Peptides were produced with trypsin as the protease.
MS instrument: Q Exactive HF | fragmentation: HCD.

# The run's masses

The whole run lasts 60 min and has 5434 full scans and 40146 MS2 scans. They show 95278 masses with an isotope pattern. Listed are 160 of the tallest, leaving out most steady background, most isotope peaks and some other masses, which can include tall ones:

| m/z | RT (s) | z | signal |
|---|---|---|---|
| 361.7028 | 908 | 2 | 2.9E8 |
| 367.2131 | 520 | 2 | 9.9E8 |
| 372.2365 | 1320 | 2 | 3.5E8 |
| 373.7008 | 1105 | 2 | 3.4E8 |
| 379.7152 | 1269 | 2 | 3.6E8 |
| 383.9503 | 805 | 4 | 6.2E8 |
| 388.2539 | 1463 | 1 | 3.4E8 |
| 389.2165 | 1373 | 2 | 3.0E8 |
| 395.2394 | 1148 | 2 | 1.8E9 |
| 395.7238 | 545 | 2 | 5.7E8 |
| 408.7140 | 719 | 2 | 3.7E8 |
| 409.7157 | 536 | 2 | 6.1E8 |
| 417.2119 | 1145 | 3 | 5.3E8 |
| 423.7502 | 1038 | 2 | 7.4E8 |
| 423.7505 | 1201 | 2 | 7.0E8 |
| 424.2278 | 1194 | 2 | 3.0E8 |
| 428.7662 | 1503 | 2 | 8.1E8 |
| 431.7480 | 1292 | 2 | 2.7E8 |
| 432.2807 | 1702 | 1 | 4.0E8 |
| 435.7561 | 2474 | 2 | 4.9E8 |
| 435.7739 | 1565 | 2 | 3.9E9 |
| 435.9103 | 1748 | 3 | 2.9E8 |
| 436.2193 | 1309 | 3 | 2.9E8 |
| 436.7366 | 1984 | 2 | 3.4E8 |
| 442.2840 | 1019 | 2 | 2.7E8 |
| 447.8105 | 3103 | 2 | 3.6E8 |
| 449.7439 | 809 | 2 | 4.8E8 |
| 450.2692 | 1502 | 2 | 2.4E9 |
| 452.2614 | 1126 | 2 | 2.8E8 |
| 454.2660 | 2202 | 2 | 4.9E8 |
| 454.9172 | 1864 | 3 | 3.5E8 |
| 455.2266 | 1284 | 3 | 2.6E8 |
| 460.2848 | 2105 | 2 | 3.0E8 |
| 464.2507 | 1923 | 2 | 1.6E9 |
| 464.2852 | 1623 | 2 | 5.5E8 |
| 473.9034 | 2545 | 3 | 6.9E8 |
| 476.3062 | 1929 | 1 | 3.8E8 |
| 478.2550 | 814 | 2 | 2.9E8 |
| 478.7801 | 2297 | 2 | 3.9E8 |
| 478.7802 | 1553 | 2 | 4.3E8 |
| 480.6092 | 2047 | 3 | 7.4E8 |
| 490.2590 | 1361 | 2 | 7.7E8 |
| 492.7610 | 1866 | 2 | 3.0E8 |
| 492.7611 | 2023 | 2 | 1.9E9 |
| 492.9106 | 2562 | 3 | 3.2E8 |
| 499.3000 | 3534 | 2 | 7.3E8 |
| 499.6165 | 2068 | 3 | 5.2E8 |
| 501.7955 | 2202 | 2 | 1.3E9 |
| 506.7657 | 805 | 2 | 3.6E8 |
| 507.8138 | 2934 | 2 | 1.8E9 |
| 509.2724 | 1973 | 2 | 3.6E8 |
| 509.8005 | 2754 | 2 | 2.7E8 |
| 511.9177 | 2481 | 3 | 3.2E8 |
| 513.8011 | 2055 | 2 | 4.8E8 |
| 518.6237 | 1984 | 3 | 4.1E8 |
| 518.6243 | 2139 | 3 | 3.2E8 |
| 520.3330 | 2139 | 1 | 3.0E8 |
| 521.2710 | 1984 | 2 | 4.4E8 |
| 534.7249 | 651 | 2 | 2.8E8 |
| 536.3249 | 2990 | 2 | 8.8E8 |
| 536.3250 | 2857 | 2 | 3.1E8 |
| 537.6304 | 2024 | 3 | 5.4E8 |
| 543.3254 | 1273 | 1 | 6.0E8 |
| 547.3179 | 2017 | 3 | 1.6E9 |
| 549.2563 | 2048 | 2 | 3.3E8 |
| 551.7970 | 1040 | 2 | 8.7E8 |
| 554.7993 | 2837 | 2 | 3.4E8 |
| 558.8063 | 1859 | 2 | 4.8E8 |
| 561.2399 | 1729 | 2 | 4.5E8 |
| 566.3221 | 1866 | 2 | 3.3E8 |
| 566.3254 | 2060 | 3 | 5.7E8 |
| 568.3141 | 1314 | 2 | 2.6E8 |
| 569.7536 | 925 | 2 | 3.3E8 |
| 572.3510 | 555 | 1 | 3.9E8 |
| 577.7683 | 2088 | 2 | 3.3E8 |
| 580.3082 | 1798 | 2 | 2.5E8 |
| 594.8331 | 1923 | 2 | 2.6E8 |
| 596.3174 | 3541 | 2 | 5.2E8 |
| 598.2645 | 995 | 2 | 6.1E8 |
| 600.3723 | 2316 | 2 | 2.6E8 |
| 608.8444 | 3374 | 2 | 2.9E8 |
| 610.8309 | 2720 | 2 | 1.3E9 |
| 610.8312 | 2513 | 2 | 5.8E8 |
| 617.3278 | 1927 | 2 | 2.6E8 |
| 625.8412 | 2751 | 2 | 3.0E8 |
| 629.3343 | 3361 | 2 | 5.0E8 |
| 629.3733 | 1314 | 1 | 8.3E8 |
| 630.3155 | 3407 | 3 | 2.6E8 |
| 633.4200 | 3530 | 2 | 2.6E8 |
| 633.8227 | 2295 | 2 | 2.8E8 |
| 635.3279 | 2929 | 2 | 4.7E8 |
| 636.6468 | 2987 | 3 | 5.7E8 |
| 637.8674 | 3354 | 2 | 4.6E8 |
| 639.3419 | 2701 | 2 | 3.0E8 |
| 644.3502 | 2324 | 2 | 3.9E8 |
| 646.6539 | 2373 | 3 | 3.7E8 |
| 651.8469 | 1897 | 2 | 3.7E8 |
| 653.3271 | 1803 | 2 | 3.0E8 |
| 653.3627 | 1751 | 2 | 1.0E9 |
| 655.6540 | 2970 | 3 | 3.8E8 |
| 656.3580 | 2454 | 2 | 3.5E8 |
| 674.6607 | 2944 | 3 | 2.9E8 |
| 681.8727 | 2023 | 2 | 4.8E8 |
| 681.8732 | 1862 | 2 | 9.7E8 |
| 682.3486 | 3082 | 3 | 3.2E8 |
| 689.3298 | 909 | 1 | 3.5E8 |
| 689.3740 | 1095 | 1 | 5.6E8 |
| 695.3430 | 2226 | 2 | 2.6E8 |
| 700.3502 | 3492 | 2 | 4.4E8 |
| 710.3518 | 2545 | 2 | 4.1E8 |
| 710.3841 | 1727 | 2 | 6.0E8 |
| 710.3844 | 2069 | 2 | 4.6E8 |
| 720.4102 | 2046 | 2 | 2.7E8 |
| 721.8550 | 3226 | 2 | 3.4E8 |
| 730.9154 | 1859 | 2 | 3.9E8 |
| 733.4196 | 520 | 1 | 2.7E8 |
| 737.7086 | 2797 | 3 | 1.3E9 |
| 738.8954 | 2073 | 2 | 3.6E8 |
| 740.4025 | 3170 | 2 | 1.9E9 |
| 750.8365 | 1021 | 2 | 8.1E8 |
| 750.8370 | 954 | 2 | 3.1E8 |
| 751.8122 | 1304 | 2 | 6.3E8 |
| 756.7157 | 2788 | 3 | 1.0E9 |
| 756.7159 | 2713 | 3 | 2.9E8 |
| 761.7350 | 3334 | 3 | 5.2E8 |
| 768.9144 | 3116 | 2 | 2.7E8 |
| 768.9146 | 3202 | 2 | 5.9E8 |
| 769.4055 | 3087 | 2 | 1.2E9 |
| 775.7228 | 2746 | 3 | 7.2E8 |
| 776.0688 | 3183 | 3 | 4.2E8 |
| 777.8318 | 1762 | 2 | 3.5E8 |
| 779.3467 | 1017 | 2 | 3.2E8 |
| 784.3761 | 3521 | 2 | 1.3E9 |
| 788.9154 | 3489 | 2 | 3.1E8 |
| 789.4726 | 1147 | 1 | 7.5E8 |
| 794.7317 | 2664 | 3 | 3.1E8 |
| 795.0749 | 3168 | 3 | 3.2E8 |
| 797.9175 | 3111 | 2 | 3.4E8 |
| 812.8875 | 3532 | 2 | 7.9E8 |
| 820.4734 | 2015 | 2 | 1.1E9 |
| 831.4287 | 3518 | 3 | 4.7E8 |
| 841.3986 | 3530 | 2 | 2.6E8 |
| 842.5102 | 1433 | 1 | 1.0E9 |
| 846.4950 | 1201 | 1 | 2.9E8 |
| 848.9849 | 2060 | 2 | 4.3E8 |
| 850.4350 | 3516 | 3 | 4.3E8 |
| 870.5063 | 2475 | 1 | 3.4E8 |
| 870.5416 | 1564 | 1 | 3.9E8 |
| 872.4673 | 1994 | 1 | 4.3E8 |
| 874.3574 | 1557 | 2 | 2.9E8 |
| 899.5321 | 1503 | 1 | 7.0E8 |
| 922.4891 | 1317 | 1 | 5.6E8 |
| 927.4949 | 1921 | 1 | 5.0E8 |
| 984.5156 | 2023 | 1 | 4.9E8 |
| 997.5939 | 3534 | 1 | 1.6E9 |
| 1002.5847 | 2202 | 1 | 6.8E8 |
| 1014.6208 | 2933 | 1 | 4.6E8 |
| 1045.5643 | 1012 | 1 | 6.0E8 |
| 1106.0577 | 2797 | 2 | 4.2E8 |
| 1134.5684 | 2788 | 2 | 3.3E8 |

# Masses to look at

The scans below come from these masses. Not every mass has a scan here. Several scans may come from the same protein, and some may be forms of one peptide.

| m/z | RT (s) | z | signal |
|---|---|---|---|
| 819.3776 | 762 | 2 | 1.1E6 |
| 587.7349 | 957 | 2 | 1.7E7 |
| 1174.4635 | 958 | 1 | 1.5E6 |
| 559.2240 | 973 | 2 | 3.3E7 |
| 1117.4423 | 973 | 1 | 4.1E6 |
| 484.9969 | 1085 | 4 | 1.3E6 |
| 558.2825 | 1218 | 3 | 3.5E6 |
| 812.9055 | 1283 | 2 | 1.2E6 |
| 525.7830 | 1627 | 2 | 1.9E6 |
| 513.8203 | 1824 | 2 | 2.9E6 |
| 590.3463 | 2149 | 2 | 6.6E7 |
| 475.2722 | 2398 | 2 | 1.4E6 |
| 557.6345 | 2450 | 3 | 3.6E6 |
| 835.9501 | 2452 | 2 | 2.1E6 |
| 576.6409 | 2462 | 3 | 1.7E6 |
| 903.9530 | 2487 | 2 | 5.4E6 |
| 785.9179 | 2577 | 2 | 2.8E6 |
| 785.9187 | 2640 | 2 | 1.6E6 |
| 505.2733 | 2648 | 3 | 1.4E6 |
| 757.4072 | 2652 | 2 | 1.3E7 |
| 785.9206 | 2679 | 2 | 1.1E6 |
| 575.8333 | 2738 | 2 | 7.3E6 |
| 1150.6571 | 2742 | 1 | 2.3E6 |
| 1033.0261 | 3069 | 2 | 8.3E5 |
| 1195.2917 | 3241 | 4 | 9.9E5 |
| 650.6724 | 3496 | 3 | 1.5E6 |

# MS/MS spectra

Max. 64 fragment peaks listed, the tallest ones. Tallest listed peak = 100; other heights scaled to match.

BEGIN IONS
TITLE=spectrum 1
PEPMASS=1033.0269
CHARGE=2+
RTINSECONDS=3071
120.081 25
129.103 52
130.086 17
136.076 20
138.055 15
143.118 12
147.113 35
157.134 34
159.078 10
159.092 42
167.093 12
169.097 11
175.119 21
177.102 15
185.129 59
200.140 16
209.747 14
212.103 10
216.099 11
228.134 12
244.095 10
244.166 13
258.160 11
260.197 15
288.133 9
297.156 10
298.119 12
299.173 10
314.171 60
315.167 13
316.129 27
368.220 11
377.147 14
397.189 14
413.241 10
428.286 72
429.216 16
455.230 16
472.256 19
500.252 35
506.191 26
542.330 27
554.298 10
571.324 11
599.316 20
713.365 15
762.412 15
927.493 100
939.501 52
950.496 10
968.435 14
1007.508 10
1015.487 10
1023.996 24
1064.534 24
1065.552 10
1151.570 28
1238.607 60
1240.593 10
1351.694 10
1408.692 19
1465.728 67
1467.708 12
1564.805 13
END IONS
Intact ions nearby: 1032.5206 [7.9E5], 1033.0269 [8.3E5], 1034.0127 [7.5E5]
Fragment matches: 147.11 y1 +K; 260.20 y2 +L; 428.29 y4 +PA; 542.33 y5 +N; 762.41 y7 +GY; 950.50 y9 +ST; 1007.51 y10 +G; 1064.53 y11 +G; 1151.57 y12 +S; 1238.61 y13 +S; 1351.69 y14 +I; 429.22 b3 +LEW; 599.32 b5 +LG; 129.10 y1-H2O; 130.09 y1-NH3; 571.32 a5; 1024.00 precursor-H2O(2+); 136.08 Y immonium; 159.09 W immonium
Candidates, best first:
* LEWLGDISSGGSTGYNPALK	high, 90%

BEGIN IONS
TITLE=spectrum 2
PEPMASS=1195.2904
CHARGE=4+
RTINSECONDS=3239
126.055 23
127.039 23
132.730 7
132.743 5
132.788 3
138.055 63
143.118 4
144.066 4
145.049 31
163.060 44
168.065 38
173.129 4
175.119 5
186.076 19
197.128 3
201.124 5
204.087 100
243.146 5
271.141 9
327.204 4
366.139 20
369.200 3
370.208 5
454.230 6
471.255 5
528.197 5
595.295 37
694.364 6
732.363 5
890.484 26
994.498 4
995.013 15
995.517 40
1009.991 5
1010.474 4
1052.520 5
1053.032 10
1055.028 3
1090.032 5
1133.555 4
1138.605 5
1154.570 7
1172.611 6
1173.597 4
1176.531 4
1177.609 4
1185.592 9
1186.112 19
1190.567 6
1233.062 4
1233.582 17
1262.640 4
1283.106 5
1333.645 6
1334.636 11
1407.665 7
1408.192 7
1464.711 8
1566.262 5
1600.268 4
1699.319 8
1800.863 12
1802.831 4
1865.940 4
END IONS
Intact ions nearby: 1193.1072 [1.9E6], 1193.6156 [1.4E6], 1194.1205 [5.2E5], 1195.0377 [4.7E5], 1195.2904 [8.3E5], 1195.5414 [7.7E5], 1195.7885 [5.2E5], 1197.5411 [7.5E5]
Fragment matches: 175.12 y1 +R; 369.20 y3 +HG; 595.30 y5 +PE; 694.36 y6 +V; 890.48 y8 +PV; 1262.64 y12; 1090.03 y20(2+); 1233.58 y23(2+) +SAE; 1283.11 y24(2+) +V; 1333.65 y25(2+) +T; 201.12 b2 +SL; 471.26 b5 +GNV; 732.36 b7 +NF; 454.23 b5-NH3; 173.13 a2; 138.06 oxonium HexNAc fragment; 144.07 oxonium HexNAc fragment; 168.07 oxonium HexNAc-2H2O; 186.08 oxonium HexNAc-H2O; 204.09 oxonium HexNAc; 366.14 oxonium HexHexNAc; 528.20 oxonium Hex2HexNAc; 1699.32 Y0(2+); 1800.86 Y1(2+); 197.13 internal VP; 271.14 internal GNV
Candidates, best first:
* SLGNVN[+1378.4757]FTVSAEAVESQELC[+57.0215]GSEVPVVPEHGR picked at isotope +2	high, 90%

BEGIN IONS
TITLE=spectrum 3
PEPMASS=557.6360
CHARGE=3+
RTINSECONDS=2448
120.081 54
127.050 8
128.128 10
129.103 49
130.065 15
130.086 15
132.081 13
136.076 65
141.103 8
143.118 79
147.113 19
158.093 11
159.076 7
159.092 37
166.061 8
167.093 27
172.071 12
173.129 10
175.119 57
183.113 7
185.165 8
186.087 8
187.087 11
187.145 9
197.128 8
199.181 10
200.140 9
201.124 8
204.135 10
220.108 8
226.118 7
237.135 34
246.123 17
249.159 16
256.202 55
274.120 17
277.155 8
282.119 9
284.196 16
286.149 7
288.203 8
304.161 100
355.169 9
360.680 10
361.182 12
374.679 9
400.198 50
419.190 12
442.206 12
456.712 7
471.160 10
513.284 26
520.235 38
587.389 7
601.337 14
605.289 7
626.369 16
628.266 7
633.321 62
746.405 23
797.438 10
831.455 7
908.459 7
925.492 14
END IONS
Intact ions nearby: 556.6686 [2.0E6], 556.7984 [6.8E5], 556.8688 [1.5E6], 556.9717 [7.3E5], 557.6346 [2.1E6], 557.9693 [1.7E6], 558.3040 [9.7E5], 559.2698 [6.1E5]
Fragment matches: 175.12 y1 +R; 304.16 y2 +E; 419.19 y3 +D; 520.24 y4 +T; 633.32 y5 +L; 746.41 y6 +I; 237.14 b2 +VH; 400.20 b3 +Y; 513.28 b4 +I; 626.37 b5 +L; 797.44 b7 +NG; 925.49 b8 +Q; 158.09 y1-NH3; 286.15 y2-H2O; 908.46 b8-NH3; 172.07 internal NG; 186.09 internal GQ; 249.16 internal YI-CO; 277.16 internal YI; 136.08 Y immonium
Candidates, best first:
* VHYILNGQILTDER	very high, 99%

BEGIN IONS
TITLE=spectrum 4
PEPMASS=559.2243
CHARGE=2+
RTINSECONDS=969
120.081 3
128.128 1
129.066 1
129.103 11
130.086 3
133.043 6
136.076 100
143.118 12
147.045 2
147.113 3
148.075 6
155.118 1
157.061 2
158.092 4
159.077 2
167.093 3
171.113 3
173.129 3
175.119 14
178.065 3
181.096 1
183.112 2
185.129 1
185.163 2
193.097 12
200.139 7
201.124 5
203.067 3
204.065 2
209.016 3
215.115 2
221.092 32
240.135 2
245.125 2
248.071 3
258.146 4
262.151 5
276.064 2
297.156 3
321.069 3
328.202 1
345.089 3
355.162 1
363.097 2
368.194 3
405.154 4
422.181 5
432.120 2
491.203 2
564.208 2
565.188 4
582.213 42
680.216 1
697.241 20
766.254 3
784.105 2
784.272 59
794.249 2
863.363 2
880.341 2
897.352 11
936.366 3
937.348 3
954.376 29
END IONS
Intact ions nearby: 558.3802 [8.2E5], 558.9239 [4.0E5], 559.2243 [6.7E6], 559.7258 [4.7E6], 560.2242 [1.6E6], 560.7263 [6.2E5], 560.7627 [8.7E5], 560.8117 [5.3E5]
Fragment matches: 175.12 y1 +R; 262.15 y2 +S; 422.18 y3 +C[+57.0215]; 582.21 y4 +C[+57.0215]; 697.24 y5 +D; 784.27 y6 +S; 897.35 y7 +L; 954.38 y8 +G; 221.09 b2 +YG; 158.09 y1-NH3; 245.13 y2-NH3; 405.15 y3-NH3; 564.21 y4-H2O; 565.19 y4-NH3; 680.22 y5-NH3; 766.25 y6-H2O; 936.37 y8-H2O; 937.35 y8-NH3; 193.10 a2; 143.12 internal GL-CO; 171.11 internal GL; 173.13 internal LS-CO; 183.11 internal LS-H2O; 201.12 internal LS; 203.07 internal SD; 240.14 internal GLS-H2O; 248.07 internal C[+57.0215]S; 258.15 internal GLS; 276.06 internal DC[+57.0215]; 321.07 internal C[+57.0215]C[+57.0215]; 345.09 internal SDC[+57.0215]-H2O; 363.10 internal SDC[+57.0215]; 133.04 C(cam) immonium; 136.08 Y immonium
Candidates, best first:
* YGLSDC[+57.0215]C[+57.0215]SR	very high, 99%

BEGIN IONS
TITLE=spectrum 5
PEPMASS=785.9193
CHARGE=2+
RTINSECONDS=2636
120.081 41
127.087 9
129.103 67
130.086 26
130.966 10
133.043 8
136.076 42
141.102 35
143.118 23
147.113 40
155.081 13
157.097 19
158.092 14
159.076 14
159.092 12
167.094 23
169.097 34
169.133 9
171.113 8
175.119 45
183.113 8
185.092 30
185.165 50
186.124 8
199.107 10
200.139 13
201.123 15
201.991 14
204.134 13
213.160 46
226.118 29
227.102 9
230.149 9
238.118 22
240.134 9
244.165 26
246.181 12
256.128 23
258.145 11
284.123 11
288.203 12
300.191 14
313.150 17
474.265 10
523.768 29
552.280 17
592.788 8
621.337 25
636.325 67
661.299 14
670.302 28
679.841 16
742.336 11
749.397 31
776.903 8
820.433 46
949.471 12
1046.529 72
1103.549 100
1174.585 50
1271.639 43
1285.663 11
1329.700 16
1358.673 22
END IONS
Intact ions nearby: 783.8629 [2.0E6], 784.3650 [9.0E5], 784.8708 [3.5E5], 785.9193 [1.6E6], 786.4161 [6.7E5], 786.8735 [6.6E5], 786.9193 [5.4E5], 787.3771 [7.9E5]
Fragment matches: 175.12 y1 +R; 288.20 y2 +L; 474.27 y3 +E[+57.0215]; 621.34 y4 +F; 749.40 y5 +Q; 820.43 y6 +A; 949.47 y7 +E; 1046.53 y8 +P; 523.77 y8(2+); 1103.55 y9 +G; 552.28 y9(2+); 1174.59 y10 +A; 1271.64 y11 +P; 636.33 y11(2+); 1358.67 y12 +S; 679.84 y12(2+); 213.16 b2 +VL; 300.19 b3 +S; 158.09 y1-NH3; 185.17 a2; 776.90 precursor-H2O(2+); 127.09 internal GP-CO; 141.10 internal PA-CO; 155.08 internal GP; 157.10 internal SP-CO; 169.10 internal PA; 183.11 internal LS-H2O; 185.09 internal SP; 199.11 internal PE-CO; 201.12 internal LS; 226.12 internal PAG; 227.10 internal PE; 238.12 internal SPA-H2O; 256.13 internal SPA; 284.12 internal GPE; 313.15 internal SPAG; 120.08 F immonium
Candidates, best first:
* VLSPAGPEAQFE[+57.0215]LR	high, 90%

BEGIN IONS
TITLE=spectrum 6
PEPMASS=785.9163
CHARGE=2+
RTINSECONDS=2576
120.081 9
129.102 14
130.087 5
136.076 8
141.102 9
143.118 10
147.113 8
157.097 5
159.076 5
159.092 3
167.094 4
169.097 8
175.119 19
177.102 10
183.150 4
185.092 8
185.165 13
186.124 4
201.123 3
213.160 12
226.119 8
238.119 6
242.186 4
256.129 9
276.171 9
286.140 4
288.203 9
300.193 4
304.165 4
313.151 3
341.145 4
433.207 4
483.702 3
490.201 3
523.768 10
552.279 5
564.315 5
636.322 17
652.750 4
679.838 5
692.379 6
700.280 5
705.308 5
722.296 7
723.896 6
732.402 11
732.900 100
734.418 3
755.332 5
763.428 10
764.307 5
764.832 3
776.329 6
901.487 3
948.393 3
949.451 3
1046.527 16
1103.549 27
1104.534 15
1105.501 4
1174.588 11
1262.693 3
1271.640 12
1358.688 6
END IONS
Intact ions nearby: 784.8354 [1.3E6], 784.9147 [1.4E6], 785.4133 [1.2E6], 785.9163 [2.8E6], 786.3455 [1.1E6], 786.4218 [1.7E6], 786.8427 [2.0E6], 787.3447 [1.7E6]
The same precursor as scan 5. A modification may sit on another residue here, which would move the fragments between the two sites. The peaks in common include that scan's y8, y8(2+), y9, y9(2+), y10, y11, y11(2+) and y12(2+).
Fragment matches: 175.12 y1 +R; 288.20 y2 +L; 564.32 y4 +FE; 692.38 y5 +Q; 1046.53 y8 +PE[+57.0215]A; 523.77 y8(2+); 1103.55 y9 +G; 552.28 y9(2+); 1174.59 y10 +A; 1271.64 y11 +P; 636.32 y11(2+); 679.84 y12(2+) +S; 213.16 b2 +VL; 300.19 b3 +S; 185.17 a2; 226.12 internal PAG; 238.12 internal SPA-H2O; 256.13 internal SPA; 313.15 internal SPAG; 341.15 internal GPE[+57.0215]; 120.08 F immonium
Candidates, best first:
* VLSPAGPE[+57.0215]AQFELR	moderate, 70%
* something unlisted	very low, 30%

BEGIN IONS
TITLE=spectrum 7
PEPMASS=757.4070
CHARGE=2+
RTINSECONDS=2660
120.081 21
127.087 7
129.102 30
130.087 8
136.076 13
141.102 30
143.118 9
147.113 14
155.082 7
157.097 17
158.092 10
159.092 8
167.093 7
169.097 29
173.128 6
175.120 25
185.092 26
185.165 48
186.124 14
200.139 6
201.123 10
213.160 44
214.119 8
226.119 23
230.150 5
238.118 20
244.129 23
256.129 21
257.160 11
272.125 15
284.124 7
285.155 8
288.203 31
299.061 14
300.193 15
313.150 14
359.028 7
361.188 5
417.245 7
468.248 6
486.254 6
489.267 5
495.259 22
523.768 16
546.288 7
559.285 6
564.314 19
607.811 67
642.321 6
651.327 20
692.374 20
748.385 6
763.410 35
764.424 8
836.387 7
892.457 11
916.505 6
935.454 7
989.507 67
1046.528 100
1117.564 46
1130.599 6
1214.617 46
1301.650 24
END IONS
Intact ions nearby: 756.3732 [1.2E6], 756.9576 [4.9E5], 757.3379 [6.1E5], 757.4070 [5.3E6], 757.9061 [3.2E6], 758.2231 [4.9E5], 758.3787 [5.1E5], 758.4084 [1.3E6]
Relative to scan 5, this peptide measures about 57.02 Da lighter. Recurring here: scan 5's b2, b3, y1 and y2. Shifted by that mass: that scan's y3 to 417.25, y4 to 564.31, y5 to 692.37, y6 to 763.41, y7 to 892.46.
Fragment matches: 175.12 y1 +R; 288.20 y2 +L; 417.25 y3 +E; 564.31 y4 +F; 692.37 y5 +Q; 763.41 y6 +A; 892.46 y7 +E; 989.51 y8 +P; 495.26 y8(2+); 1046.53 y9 +G; 523.77 y9(2+); 1117.56 y10 +A; 559.29 y10(2+); 1214.62 y11 +P; 607.81 y11(2+); 1301.65 y12 +S; 651.33 y12(2+); 213.16 b2 +VL; 300.19 b3 +S; 158.09 y1-NH3; 486.25 y8-H2O(2+); 642.32 y12-H2O(2+); 185.17 a2; 127.09 internal GP-CO; 141.10 internal PA-CO; 155.08 internal GP; 157.10 internal SP-CO; 169.10 internal PA; 173.13 internal LS-CO; 185.09 internal SP; 201.12 internal LS; 226.12 internal PAG; 238.12 internal SPA-H2O; 256.13 internal SPA; 284.12 internal GPE; 313.15 internal SPAG; 120.08 F immonium
Candidates, best first:
* VLSPAGPEAQFELR	very high, 99%

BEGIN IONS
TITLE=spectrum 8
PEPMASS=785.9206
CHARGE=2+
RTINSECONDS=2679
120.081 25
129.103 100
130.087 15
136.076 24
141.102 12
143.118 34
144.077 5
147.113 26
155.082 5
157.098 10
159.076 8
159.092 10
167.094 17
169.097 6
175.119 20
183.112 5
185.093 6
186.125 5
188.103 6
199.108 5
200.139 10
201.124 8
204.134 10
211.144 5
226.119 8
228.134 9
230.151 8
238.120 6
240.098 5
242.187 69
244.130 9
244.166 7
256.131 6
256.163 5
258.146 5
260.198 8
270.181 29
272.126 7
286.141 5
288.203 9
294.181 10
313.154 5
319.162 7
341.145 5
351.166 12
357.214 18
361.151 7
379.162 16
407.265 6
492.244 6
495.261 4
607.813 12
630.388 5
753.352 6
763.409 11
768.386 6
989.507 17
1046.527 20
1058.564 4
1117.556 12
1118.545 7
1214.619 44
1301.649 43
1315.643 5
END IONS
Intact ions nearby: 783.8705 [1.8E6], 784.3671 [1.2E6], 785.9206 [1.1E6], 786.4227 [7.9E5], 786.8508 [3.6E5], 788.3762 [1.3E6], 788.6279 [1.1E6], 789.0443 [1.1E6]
Against scan 7, the neutral mass is about 57.03 Da heavier. Shared peaks include scan 7's y6, y8, y8(2+), y9, y10, y11, y11(2+) and y12. Shifted by that mass: scan 7's b2 to 270.18, b3 to 357.21.
Fragment matches: 175.12 y1 +R; 288.20 y2 +L; 763.41 y6; 989.51 y8 +PE; 495.26 y8(2+); 1046.53 y9 +G; 1117.56 y10 +A; 1214.62 y11 +P; 607.81 y11(2+); 1301.65 y12 +S; 157.10 b1 +[+57.0215]-V; 270.18 b2 +L; 357.21 b3 +S; 129.10 a1; 242.19 a2; 141.10 internal PA-CO; 155.08 internal GP; 169.10 internal PA; 183.11 internal LS-H2O; 185.09 internal SP; 201.12 internal LS; 226.12 internal PAG; 238.12 internal SPA-H2O; 256.13 internal SPA; 120.08 F immonium
Candidates, best first:
* [+57.0215]-VLSPAGPEAQFELR	high, 85%
* something unlisted	very low, 15%

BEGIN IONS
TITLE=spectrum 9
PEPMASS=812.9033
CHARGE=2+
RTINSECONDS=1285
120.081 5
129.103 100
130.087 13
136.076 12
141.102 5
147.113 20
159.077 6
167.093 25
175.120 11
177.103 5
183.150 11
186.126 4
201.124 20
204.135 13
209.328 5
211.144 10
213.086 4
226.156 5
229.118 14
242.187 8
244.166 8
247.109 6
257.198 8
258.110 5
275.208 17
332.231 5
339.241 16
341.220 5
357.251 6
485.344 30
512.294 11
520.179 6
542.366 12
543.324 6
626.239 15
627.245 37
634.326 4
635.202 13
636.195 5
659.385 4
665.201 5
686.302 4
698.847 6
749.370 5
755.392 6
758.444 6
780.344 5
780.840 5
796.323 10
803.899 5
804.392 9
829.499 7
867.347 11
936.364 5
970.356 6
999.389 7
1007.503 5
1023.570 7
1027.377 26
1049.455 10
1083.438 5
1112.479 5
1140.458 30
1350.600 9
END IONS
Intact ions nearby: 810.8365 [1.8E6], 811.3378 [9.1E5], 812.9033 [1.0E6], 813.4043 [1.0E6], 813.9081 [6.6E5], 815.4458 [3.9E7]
Fragment matches: 147.11 y1 +K; 275.21 y2 +K; 485.34 y4 +PI; 829.50 y7 +AC[+57.0215]I; 1023.57 y8 +H[+57.0215]; 512.29 y8(2+); 634.33 y10(2+) +ED; 698.85 y11(2+) +E; 755.39 y12(2+) +L; 229.12 b2 +DL; 796.32 b6; 867.35 b7 +A; 1027.38 b8 +C[+57.0215]; 1140.46 b9 +I; 1350.60 b11 +PI; 129.10 y1-H2O; 130.09 y1-NH3; 257.20 y2-H2O; 201.12 a2; 999.39 a8; 803.90 precursor-H2O(2+); 804.39 precursor-NH3(2+); 339.24 internal PIK
Candidates, best first:
* DLEEDH[+57.0215]AC[+57.0215]IPIKK	moderate, 75%
* something unlisted	very low, 25%

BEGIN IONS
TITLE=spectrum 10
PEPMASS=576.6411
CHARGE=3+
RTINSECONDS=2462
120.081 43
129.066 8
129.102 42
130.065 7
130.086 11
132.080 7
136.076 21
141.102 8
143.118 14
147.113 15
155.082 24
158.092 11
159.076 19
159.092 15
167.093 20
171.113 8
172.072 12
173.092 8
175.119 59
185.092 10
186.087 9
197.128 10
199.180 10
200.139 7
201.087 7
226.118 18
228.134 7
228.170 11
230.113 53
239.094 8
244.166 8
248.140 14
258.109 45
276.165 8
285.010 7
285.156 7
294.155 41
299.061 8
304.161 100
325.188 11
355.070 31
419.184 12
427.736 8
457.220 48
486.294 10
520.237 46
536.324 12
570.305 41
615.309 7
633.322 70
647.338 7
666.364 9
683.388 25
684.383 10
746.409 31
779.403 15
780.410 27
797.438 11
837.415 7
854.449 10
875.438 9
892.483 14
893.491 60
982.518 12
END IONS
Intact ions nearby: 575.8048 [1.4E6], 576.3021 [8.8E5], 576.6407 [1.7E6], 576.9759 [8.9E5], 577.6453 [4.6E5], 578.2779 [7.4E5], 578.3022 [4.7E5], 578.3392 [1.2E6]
Fragment matches: 175.12 y1 +R; 304.16 y2 +E; 419.18 y3 +D; 520.24 y4 +T; 633.32 y5 +L; 746.41 y6 +I; 294.16 b2 +[+57.0215]-VH; 457.22 b3 +Y; 570.31 b4 +I; 683.39 b5 +L; 797.44 b6 +N; 854.45 b7 +G; 427.74 b7(2+); 982.52 b8 +Q; 158.09 y1-NH3; 615.31 y5-H2O; 780.41 b6-NH3; 837.42 b7-NH3; 129.10 a1; 172.07 internal NG; 186.09 internal GQ; 200.14 internal LN-CO; 228.13 internal LN; 285.16 internal LNG; 136.08 Y immonium
Candidates, best first:
* [+57.0215]-VHYILNGQILTDER	low, 45%
* VH[+57.0215]YILNGQILTDER	very low, 25%
* something unlisted	very low, 30%

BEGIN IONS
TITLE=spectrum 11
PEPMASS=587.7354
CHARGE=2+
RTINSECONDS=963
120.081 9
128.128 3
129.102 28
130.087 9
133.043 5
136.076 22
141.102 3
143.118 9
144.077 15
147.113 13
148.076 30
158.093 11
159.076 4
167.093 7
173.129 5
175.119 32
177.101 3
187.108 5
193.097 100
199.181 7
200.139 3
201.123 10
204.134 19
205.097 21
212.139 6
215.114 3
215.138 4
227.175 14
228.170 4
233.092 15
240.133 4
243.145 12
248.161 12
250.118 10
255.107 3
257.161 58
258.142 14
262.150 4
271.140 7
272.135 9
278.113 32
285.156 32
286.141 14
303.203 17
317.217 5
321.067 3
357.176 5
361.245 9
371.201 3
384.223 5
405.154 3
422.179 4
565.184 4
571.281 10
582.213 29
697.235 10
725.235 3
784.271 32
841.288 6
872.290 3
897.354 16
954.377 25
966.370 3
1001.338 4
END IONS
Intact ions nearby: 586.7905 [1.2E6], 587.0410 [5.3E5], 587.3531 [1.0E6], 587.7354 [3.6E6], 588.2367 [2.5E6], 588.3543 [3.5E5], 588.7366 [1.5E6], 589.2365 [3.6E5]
Fragment matches: -
Candidates, best first: unidentified

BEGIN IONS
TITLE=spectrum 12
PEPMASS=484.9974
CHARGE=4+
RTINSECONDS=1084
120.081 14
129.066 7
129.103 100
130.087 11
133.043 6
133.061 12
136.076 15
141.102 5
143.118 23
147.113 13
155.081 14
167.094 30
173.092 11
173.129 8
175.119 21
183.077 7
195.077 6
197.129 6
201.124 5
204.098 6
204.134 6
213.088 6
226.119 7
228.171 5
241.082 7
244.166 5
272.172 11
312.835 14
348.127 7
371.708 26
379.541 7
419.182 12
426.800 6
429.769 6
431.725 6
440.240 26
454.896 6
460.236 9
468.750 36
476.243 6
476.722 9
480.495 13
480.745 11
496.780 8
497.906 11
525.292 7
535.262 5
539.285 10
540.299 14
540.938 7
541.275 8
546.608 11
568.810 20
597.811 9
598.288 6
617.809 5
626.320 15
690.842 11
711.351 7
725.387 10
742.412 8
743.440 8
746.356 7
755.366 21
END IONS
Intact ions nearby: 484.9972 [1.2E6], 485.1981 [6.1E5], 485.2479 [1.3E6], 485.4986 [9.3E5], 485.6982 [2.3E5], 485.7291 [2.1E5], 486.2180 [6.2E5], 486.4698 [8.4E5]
Fragment matches: 175.12 y1 +R; 272.17 y2 +P; 742.41 y5 +WQR; 371.71 y5(2+); 468.75 y6(2+) +H[+57.0215]; 312.84 y6(3+); 525.29 y7(2+) +I; 568.81 y8(2+) +S; 379.54 y8(3+); 626.32 y9(2+) +D; 690.84 y10(2+) +E; 546.61 y12(3+) +KE; 598.29 b10(2+); 725.39 y5-NH3; 460.24 y6-NH3(2+); 617.81 y9-NH3(2+); 183.08 b2-H2O; 539.29 b5-H2O; 746.36 b12-H2O(2+); 173.09 a2; 480.50 precursor-H2O(4+); 480.75 precursor-NH3(4+)
Candidates, best first:
* EAVKEEDSIH[+57.0215]WQRPR	low, 50%
* EAVKEED[+57.0215]SIHWQRPR	very low, 15%
* EAVKEE[+57.0215]DSIHWQRPR	very low, 5%
* something unlisted	very low, 30%

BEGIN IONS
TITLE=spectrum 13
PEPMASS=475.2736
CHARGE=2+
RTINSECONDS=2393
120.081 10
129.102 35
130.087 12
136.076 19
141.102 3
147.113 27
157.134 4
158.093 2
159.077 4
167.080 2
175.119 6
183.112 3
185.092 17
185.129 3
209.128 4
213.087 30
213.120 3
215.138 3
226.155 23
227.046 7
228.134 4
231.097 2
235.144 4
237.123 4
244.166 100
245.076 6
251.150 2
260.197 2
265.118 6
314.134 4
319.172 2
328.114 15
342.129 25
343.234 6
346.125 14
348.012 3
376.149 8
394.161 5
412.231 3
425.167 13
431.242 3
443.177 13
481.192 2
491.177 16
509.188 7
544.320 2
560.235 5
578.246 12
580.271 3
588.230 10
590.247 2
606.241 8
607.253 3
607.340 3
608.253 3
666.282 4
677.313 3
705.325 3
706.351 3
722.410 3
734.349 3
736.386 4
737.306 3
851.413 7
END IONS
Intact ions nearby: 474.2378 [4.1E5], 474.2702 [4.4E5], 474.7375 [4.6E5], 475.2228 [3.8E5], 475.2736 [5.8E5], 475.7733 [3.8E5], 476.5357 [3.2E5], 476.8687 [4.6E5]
Fragment matches: 147.11 y1 +K; 260.20 y2 +L; 722.41 y5 +LYE[+57.0215]; 228.13 b2 +LN; 129.10 y1-H2O; 130.09 y1-NH3; 136.08 Y immonium
Candidates, best first:
* LNLYE[+57.0215]LK	very low, 30%
* something unlisted	moderate, 70%

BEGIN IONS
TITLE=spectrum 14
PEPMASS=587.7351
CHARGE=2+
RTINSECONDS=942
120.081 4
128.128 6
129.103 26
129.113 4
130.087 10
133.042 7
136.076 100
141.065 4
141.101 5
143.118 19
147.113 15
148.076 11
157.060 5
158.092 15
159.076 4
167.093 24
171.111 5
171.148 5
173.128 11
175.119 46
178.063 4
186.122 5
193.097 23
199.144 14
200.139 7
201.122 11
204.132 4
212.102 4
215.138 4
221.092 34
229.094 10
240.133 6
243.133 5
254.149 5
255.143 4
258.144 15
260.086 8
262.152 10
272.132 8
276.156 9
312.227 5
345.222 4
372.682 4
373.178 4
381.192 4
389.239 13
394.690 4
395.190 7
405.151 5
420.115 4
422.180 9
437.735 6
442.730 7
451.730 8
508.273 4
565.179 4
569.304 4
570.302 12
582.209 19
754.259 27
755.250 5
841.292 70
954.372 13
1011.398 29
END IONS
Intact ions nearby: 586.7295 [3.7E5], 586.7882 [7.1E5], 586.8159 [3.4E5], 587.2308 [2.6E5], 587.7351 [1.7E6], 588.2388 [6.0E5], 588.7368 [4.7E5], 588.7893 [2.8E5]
Against scan 4, this peptide measures about 57.02 Da heavier. The peaks in common include scan 4's b2, y1, y2, y3 and y4. Shifted by that mass: that scan's y5 to 754.26, y6 to 841.29, y7 to 954.37, y8 to 1011.40.
Fragment matches: 175.12 y1 +R; 262.15 y2 +S; 422.18 y3 +C[+57.0215]; 582.21 y4 +C[+57.0215]; 754.26 y5 +D[+57.0215]; 841.29 y6 +S; 954.37 y7 +L; 1011.40 y8 +G; 221.09 b2 +YG; 158.09 y1-NH3; 405.15 y3-NH3; 565.18 y4-NH3; 193.10 a2; 143.12 internal GL-CO; 171.11 internal GL; 173.13 internal LS-CO; 201.12 internal LS; 240.13 internal GLS-H2O; 258.14 internal GLS; 260.09 internal SD[+57.0215]; 420.12 internal SD[+57.0215]C[+57.0215]; 129.11 R immonium; 133.04 C(cam) immonium; 136.08 Y immonium
Candidates, best first:
* YGLSD[+57.0215]C[+57.0215]C[+57.0215]SR	high, 90%

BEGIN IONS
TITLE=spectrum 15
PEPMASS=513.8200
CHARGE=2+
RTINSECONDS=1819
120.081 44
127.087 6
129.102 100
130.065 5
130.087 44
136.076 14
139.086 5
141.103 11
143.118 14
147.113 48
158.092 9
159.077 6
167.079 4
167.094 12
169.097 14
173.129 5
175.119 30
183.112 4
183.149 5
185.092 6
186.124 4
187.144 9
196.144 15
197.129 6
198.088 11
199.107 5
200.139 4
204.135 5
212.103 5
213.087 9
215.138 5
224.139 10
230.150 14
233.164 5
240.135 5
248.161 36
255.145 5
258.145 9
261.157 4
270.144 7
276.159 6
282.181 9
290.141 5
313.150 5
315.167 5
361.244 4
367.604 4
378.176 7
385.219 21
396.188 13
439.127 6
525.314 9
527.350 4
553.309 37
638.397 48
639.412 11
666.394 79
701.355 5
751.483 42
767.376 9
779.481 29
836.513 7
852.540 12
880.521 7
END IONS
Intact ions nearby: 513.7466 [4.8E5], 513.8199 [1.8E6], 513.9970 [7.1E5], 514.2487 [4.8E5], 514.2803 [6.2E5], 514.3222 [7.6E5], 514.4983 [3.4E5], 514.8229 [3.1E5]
Fragment matches: 147.11 y1 +K; 248.16 y2 +T; 361.24 y3 +I; 385.22 b3 +[+27.9949]-LSR; 553.31 b5 +PA; 666.39 b6 +I; 779.48 b7 +I; 880.52 b8 +T; 129.10 y1-H2O; 130.09 y1-NH3; 230.15 y2-H2O; 527.35 y5-H2O; 525.31 a5; 638.40 a6; 751.48 a7; 282.18 internal PAI
Candidates, best first:
* [+27.9949]-LSRPAIITK	high, 85%
* something unlisted	very low, 15%

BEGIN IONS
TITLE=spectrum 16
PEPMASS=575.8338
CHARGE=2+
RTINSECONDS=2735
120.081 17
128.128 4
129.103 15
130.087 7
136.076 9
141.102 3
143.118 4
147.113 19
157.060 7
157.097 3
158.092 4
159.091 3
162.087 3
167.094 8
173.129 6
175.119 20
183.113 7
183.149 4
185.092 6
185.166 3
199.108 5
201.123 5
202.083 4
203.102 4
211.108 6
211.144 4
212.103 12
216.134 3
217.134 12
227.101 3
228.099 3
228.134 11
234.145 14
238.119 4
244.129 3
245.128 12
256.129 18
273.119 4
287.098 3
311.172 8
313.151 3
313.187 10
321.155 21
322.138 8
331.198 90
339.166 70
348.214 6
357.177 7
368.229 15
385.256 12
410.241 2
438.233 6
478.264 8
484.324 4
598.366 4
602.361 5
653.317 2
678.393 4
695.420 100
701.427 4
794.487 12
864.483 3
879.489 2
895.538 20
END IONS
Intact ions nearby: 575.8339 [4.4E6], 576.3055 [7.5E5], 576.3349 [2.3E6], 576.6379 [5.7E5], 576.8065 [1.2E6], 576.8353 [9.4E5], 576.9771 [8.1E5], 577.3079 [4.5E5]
Fragment matches: 175.12 y1 +R; 385.26 y3 +PI; 484.32 y4 +V; 598.37 y5 +N; 695.42 y6 +P; 348.21 y6(2+); 794.49 y7 +V; 895.54 y8 +T; 157.06 b1 +[+27.9949]-Q; 256.13 b2 +V; 357.18 b3 +T; 158.09 y1-NH3; 368.23 y3-NH3; 678.39 y6-NH3; 238.12 b2-H2O; 339.17 b3-H2O; 438.23 b4-H2O; 228.13 a2; 173.13 internal VT-CO; 183.11 internal VT-H2O; 183.15 internal PI-CO; 201.12 internal VT; 211.14 internal PI; 212.10 internal PN; 311.17 internal VPN; 410.24 internal VPNV
Candidates, best first:
* [+27.9949]-QVTVPNVPIR	high, 90%

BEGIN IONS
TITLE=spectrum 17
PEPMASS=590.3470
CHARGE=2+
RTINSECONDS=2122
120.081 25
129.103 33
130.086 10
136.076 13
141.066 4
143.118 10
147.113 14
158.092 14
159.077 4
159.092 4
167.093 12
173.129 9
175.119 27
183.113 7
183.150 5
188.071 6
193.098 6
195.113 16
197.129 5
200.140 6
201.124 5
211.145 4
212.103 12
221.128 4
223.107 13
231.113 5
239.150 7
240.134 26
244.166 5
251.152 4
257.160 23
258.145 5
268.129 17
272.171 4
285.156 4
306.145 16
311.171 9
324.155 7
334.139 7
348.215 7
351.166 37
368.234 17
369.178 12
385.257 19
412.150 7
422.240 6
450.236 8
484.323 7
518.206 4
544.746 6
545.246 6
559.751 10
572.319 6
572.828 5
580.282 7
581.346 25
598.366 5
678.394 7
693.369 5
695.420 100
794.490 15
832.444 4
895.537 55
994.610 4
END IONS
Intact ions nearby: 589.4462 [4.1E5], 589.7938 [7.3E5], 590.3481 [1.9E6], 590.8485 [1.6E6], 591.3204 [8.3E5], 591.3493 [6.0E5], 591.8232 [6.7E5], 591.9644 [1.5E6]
Compared with scan 16, the neutral mass is about 29.03 Da heavier. Recurring here: scan 16's y1, y3, y4, y5, y6, y6(2+), y7 and y8. Moved by the same mass: that scan's b2 to 285.16.
Fragment matches: 175.12 y1 +R; 385.26 y3 +PI; 484.32 y4 +V; 598.37 y5 +N; 695.42 y6 +P; 348.22 y6(2+); 794.49 y7 +V; 895.54 y8 +T; 994.61 y9 +V; 285.16 b2 +[+57.0215]-QV; 368.23 y3-NH3; 678.39 y6-NH3; 268.13 b2-NH3; 369.18 b3-NH3; 158.09 a1; 257.16 a2; 581.35 precursor-H2O(2+); 173.13 internal VT-CO; 183.11 internal VT-H2O; 183.15 internal PI-CO; 197.13 internal VP; 201.12 internal VT; 211.15 internal PI; 212.10 internal PN; 311.17 internal VPN
Candidates, best first:
* [+57.0215]-QVTVPNVPIR	high, 85%
* something unlisted	very low, 15%

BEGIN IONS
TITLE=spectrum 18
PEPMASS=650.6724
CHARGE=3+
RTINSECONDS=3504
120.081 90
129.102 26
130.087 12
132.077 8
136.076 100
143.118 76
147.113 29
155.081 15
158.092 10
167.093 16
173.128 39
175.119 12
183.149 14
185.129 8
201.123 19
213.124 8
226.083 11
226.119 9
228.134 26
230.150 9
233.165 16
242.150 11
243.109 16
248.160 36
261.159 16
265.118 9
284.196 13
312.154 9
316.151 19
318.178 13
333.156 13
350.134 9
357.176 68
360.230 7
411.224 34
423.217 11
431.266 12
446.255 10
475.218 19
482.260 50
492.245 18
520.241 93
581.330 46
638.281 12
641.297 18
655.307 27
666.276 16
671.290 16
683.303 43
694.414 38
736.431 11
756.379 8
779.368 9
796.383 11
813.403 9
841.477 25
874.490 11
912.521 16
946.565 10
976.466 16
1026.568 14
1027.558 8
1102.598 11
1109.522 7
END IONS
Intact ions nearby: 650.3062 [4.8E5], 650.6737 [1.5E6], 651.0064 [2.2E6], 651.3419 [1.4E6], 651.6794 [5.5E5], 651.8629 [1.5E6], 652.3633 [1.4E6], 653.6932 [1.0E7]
Fragment matches: 147.11 y1 +K; 248.16 y2 +T; 411.22 y3 +Y; 482.26 y4 +A; 581.33 y5 +V; 694.41 y6 +L; 841.48 y7 +F; 912.52 y8 +A; 1026.57 y9 +N; 228.13 b2 +[+57.0215]-LG; 357.18 b3 +E; 520.24 b4 +Y; 683.30 b5 +Y; 796.38 b6 +L; 1109.52 b9 +QNA; 129.10 y1-H2O; 130.09 y1-NH3; 230.15 y2-H2O; 143.12 a1; 492.25 a4; 655.31 a5; 233.17 internal FL-CO; 242.15 internal LQ; 243.11 internal QN; 261.16 internal FL; 265.12 internal YT; 284.20 internal LVA; 333.16 internal NAF; 350.13 internal GEY; 360.23 internal FLV; 431.27 internal AFLV; 120.08 F immonium; 136.08 Y immonium
Candidates, best first:
* [+57.0215]-LGEYYLQNAFLVAYTK	moderate, 75%
* something unlisted	very low, 25%

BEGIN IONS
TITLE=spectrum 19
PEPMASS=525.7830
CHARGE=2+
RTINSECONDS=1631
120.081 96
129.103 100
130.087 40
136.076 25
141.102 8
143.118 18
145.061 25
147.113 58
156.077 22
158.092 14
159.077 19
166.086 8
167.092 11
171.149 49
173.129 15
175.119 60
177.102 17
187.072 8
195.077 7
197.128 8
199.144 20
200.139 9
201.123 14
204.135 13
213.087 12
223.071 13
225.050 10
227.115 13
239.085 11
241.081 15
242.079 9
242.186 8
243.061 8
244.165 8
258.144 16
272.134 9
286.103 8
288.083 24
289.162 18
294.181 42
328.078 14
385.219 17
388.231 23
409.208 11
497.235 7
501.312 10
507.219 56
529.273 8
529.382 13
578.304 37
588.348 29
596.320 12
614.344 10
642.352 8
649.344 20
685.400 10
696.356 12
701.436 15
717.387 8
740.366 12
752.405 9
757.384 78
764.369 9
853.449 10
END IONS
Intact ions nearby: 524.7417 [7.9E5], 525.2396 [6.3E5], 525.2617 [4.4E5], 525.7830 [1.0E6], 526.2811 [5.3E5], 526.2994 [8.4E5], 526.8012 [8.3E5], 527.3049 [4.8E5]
Fragment matches: 147.11 y1 +K; 294.18 y2 +F; 409.21 y3 +D; 385.22 b3 +RLD; 529.27 b5 +GS; 642.35 b6 +L; 757.38 b7 +D; 129.10 y1-H2O; 130.09 y1-NH3; 258.14 internal GSL; 120.08 F immonium
Candidates, best first:
* RLDGSLDFK	moderate, 80%
* something unlisted	very low, 20%

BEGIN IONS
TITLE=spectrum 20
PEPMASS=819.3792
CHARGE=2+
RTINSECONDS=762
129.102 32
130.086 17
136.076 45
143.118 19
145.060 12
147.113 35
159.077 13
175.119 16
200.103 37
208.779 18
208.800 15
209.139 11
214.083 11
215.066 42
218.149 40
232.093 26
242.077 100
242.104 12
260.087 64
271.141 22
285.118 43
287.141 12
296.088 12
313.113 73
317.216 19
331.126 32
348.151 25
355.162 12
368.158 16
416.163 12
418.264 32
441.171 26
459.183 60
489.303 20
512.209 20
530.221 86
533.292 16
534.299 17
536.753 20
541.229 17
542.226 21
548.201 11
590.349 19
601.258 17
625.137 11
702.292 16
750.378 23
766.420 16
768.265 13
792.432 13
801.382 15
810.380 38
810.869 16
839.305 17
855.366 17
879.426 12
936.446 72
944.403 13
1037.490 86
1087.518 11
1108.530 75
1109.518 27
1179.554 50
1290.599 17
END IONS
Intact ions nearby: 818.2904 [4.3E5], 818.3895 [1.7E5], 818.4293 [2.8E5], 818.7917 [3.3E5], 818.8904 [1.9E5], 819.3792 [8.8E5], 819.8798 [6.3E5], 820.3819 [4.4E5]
Fragment matches: 147.11 y1 +K; 218.15 y2 +A; 317.22 y3 +V; 418.26 y4 +T; 489.30 y5 +A; 590.35 y6 +T; 750.38 y7 +C[+57.0215]; 879.43 y8 +E; 936.45 y9 +G; 1037.49 y10 +T; 1108.53 y11 +A; 1179.55 y12 +A; 260.09 b2 +[+57.0215]-DS; 331.13 b3 +A; 459.18 b4 +Q; 530.22 b5 +A; 601.26 b6 +A; 129.10 y1-H2O; 130.09 y1-NH3; 1290.60 y13-NH3; 242.08 b2-H2O; 313.11 b3-H2O; 441.17 b4-H2O; 512.21 b5-H2O; 145.06 a1; 232.09 a2; 810.38 precursor-H2O(2+); 810.87 precursor-NH3(2+); 159.08 internal SA; 200.10 internal AQ; 271.14 internal AQA
Candidates, best first:
* [+57.0215]-DSAQAATGEC[+57.0215]TATVAK	low, 40%
* D[+57.0215]SAQAATGEC[+57.0215]TATVAK	very low, 35%
* something unlisted	very low, 25%

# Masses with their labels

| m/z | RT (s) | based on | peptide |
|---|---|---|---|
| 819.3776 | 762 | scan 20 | [+57.0215]-DSAQAATGEC[+57.0215]TATVAK (only a guess) |
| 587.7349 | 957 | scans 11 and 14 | YGLSD[+57.0215]C[+57.0215]C[+57.0215]SR |
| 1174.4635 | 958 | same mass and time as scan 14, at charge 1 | YGLSD[+57.0215]C[+57.0215]C[+57.0215]SR |
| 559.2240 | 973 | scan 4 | YGLSDC[+57.0215]C[+57.0215]SR |
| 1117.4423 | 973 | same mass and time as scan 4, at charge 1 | YGLSDC[+57.0215]C[+57.0215]SR |
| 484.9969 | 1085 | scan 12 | EAVKEEDSIH[+57.0215]WQRPR (uncertain) |
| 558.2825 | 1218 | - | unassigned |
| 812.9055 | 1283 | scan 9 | DLEEDH[+57.0215]AC[+57.0215]IPIKK (uncertain) |
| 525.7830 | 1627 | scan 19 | RLDGSLDFK (uncertain) |
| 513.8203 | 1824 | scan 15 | [+27.9949]-LSRPAIITK |
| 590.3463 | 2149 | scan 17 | [+57.0215]-QVTVPNVPIR |
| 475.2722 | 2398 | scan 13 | LNLYE[+57.0215]LK (only a guess) |
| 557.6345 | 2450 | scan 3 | VHYILNGQILTDER |
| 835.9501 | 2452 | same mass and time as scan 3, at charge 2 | VHYILNGQILTDER |
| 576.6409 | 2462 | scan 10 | [+57.0215]-VHYILNGQILTDER (only a guess) |
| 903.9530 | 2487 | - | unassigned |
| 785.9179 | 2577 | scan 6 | VLSPAGPE[+57.0215]AQFELR (uncertain) |
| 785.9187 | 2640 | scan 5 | VLSPAGPEAQFE[+57.0215]LR |
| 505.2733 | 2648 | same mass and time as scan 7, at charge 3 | VLSPAGPEAQFELR |
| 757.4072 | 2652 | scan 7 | VLSPAGPEAQFELR |
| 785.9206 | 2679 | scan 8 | [+57.0215]-VLSPAGPEAQFELR |
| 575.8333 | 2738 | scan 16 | [+27.9949]-QVTVPNVPIR |
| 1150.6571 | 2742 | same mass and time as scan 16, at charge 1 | [+27.9949]-QVTVPNVPIR |
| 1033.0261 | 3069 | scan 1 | LEWLGDISSGGSTGYNPALK |
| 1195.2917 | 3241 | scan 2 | SLGNVN[+1378.4757]FTVSAEAVESQELC[+57.0215]GSEVPVVPEHGR picked at isotope +2 |
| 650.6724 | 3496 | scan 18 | [+57.0215]-LGEYYLQNAFLVAYTK (uncertain) |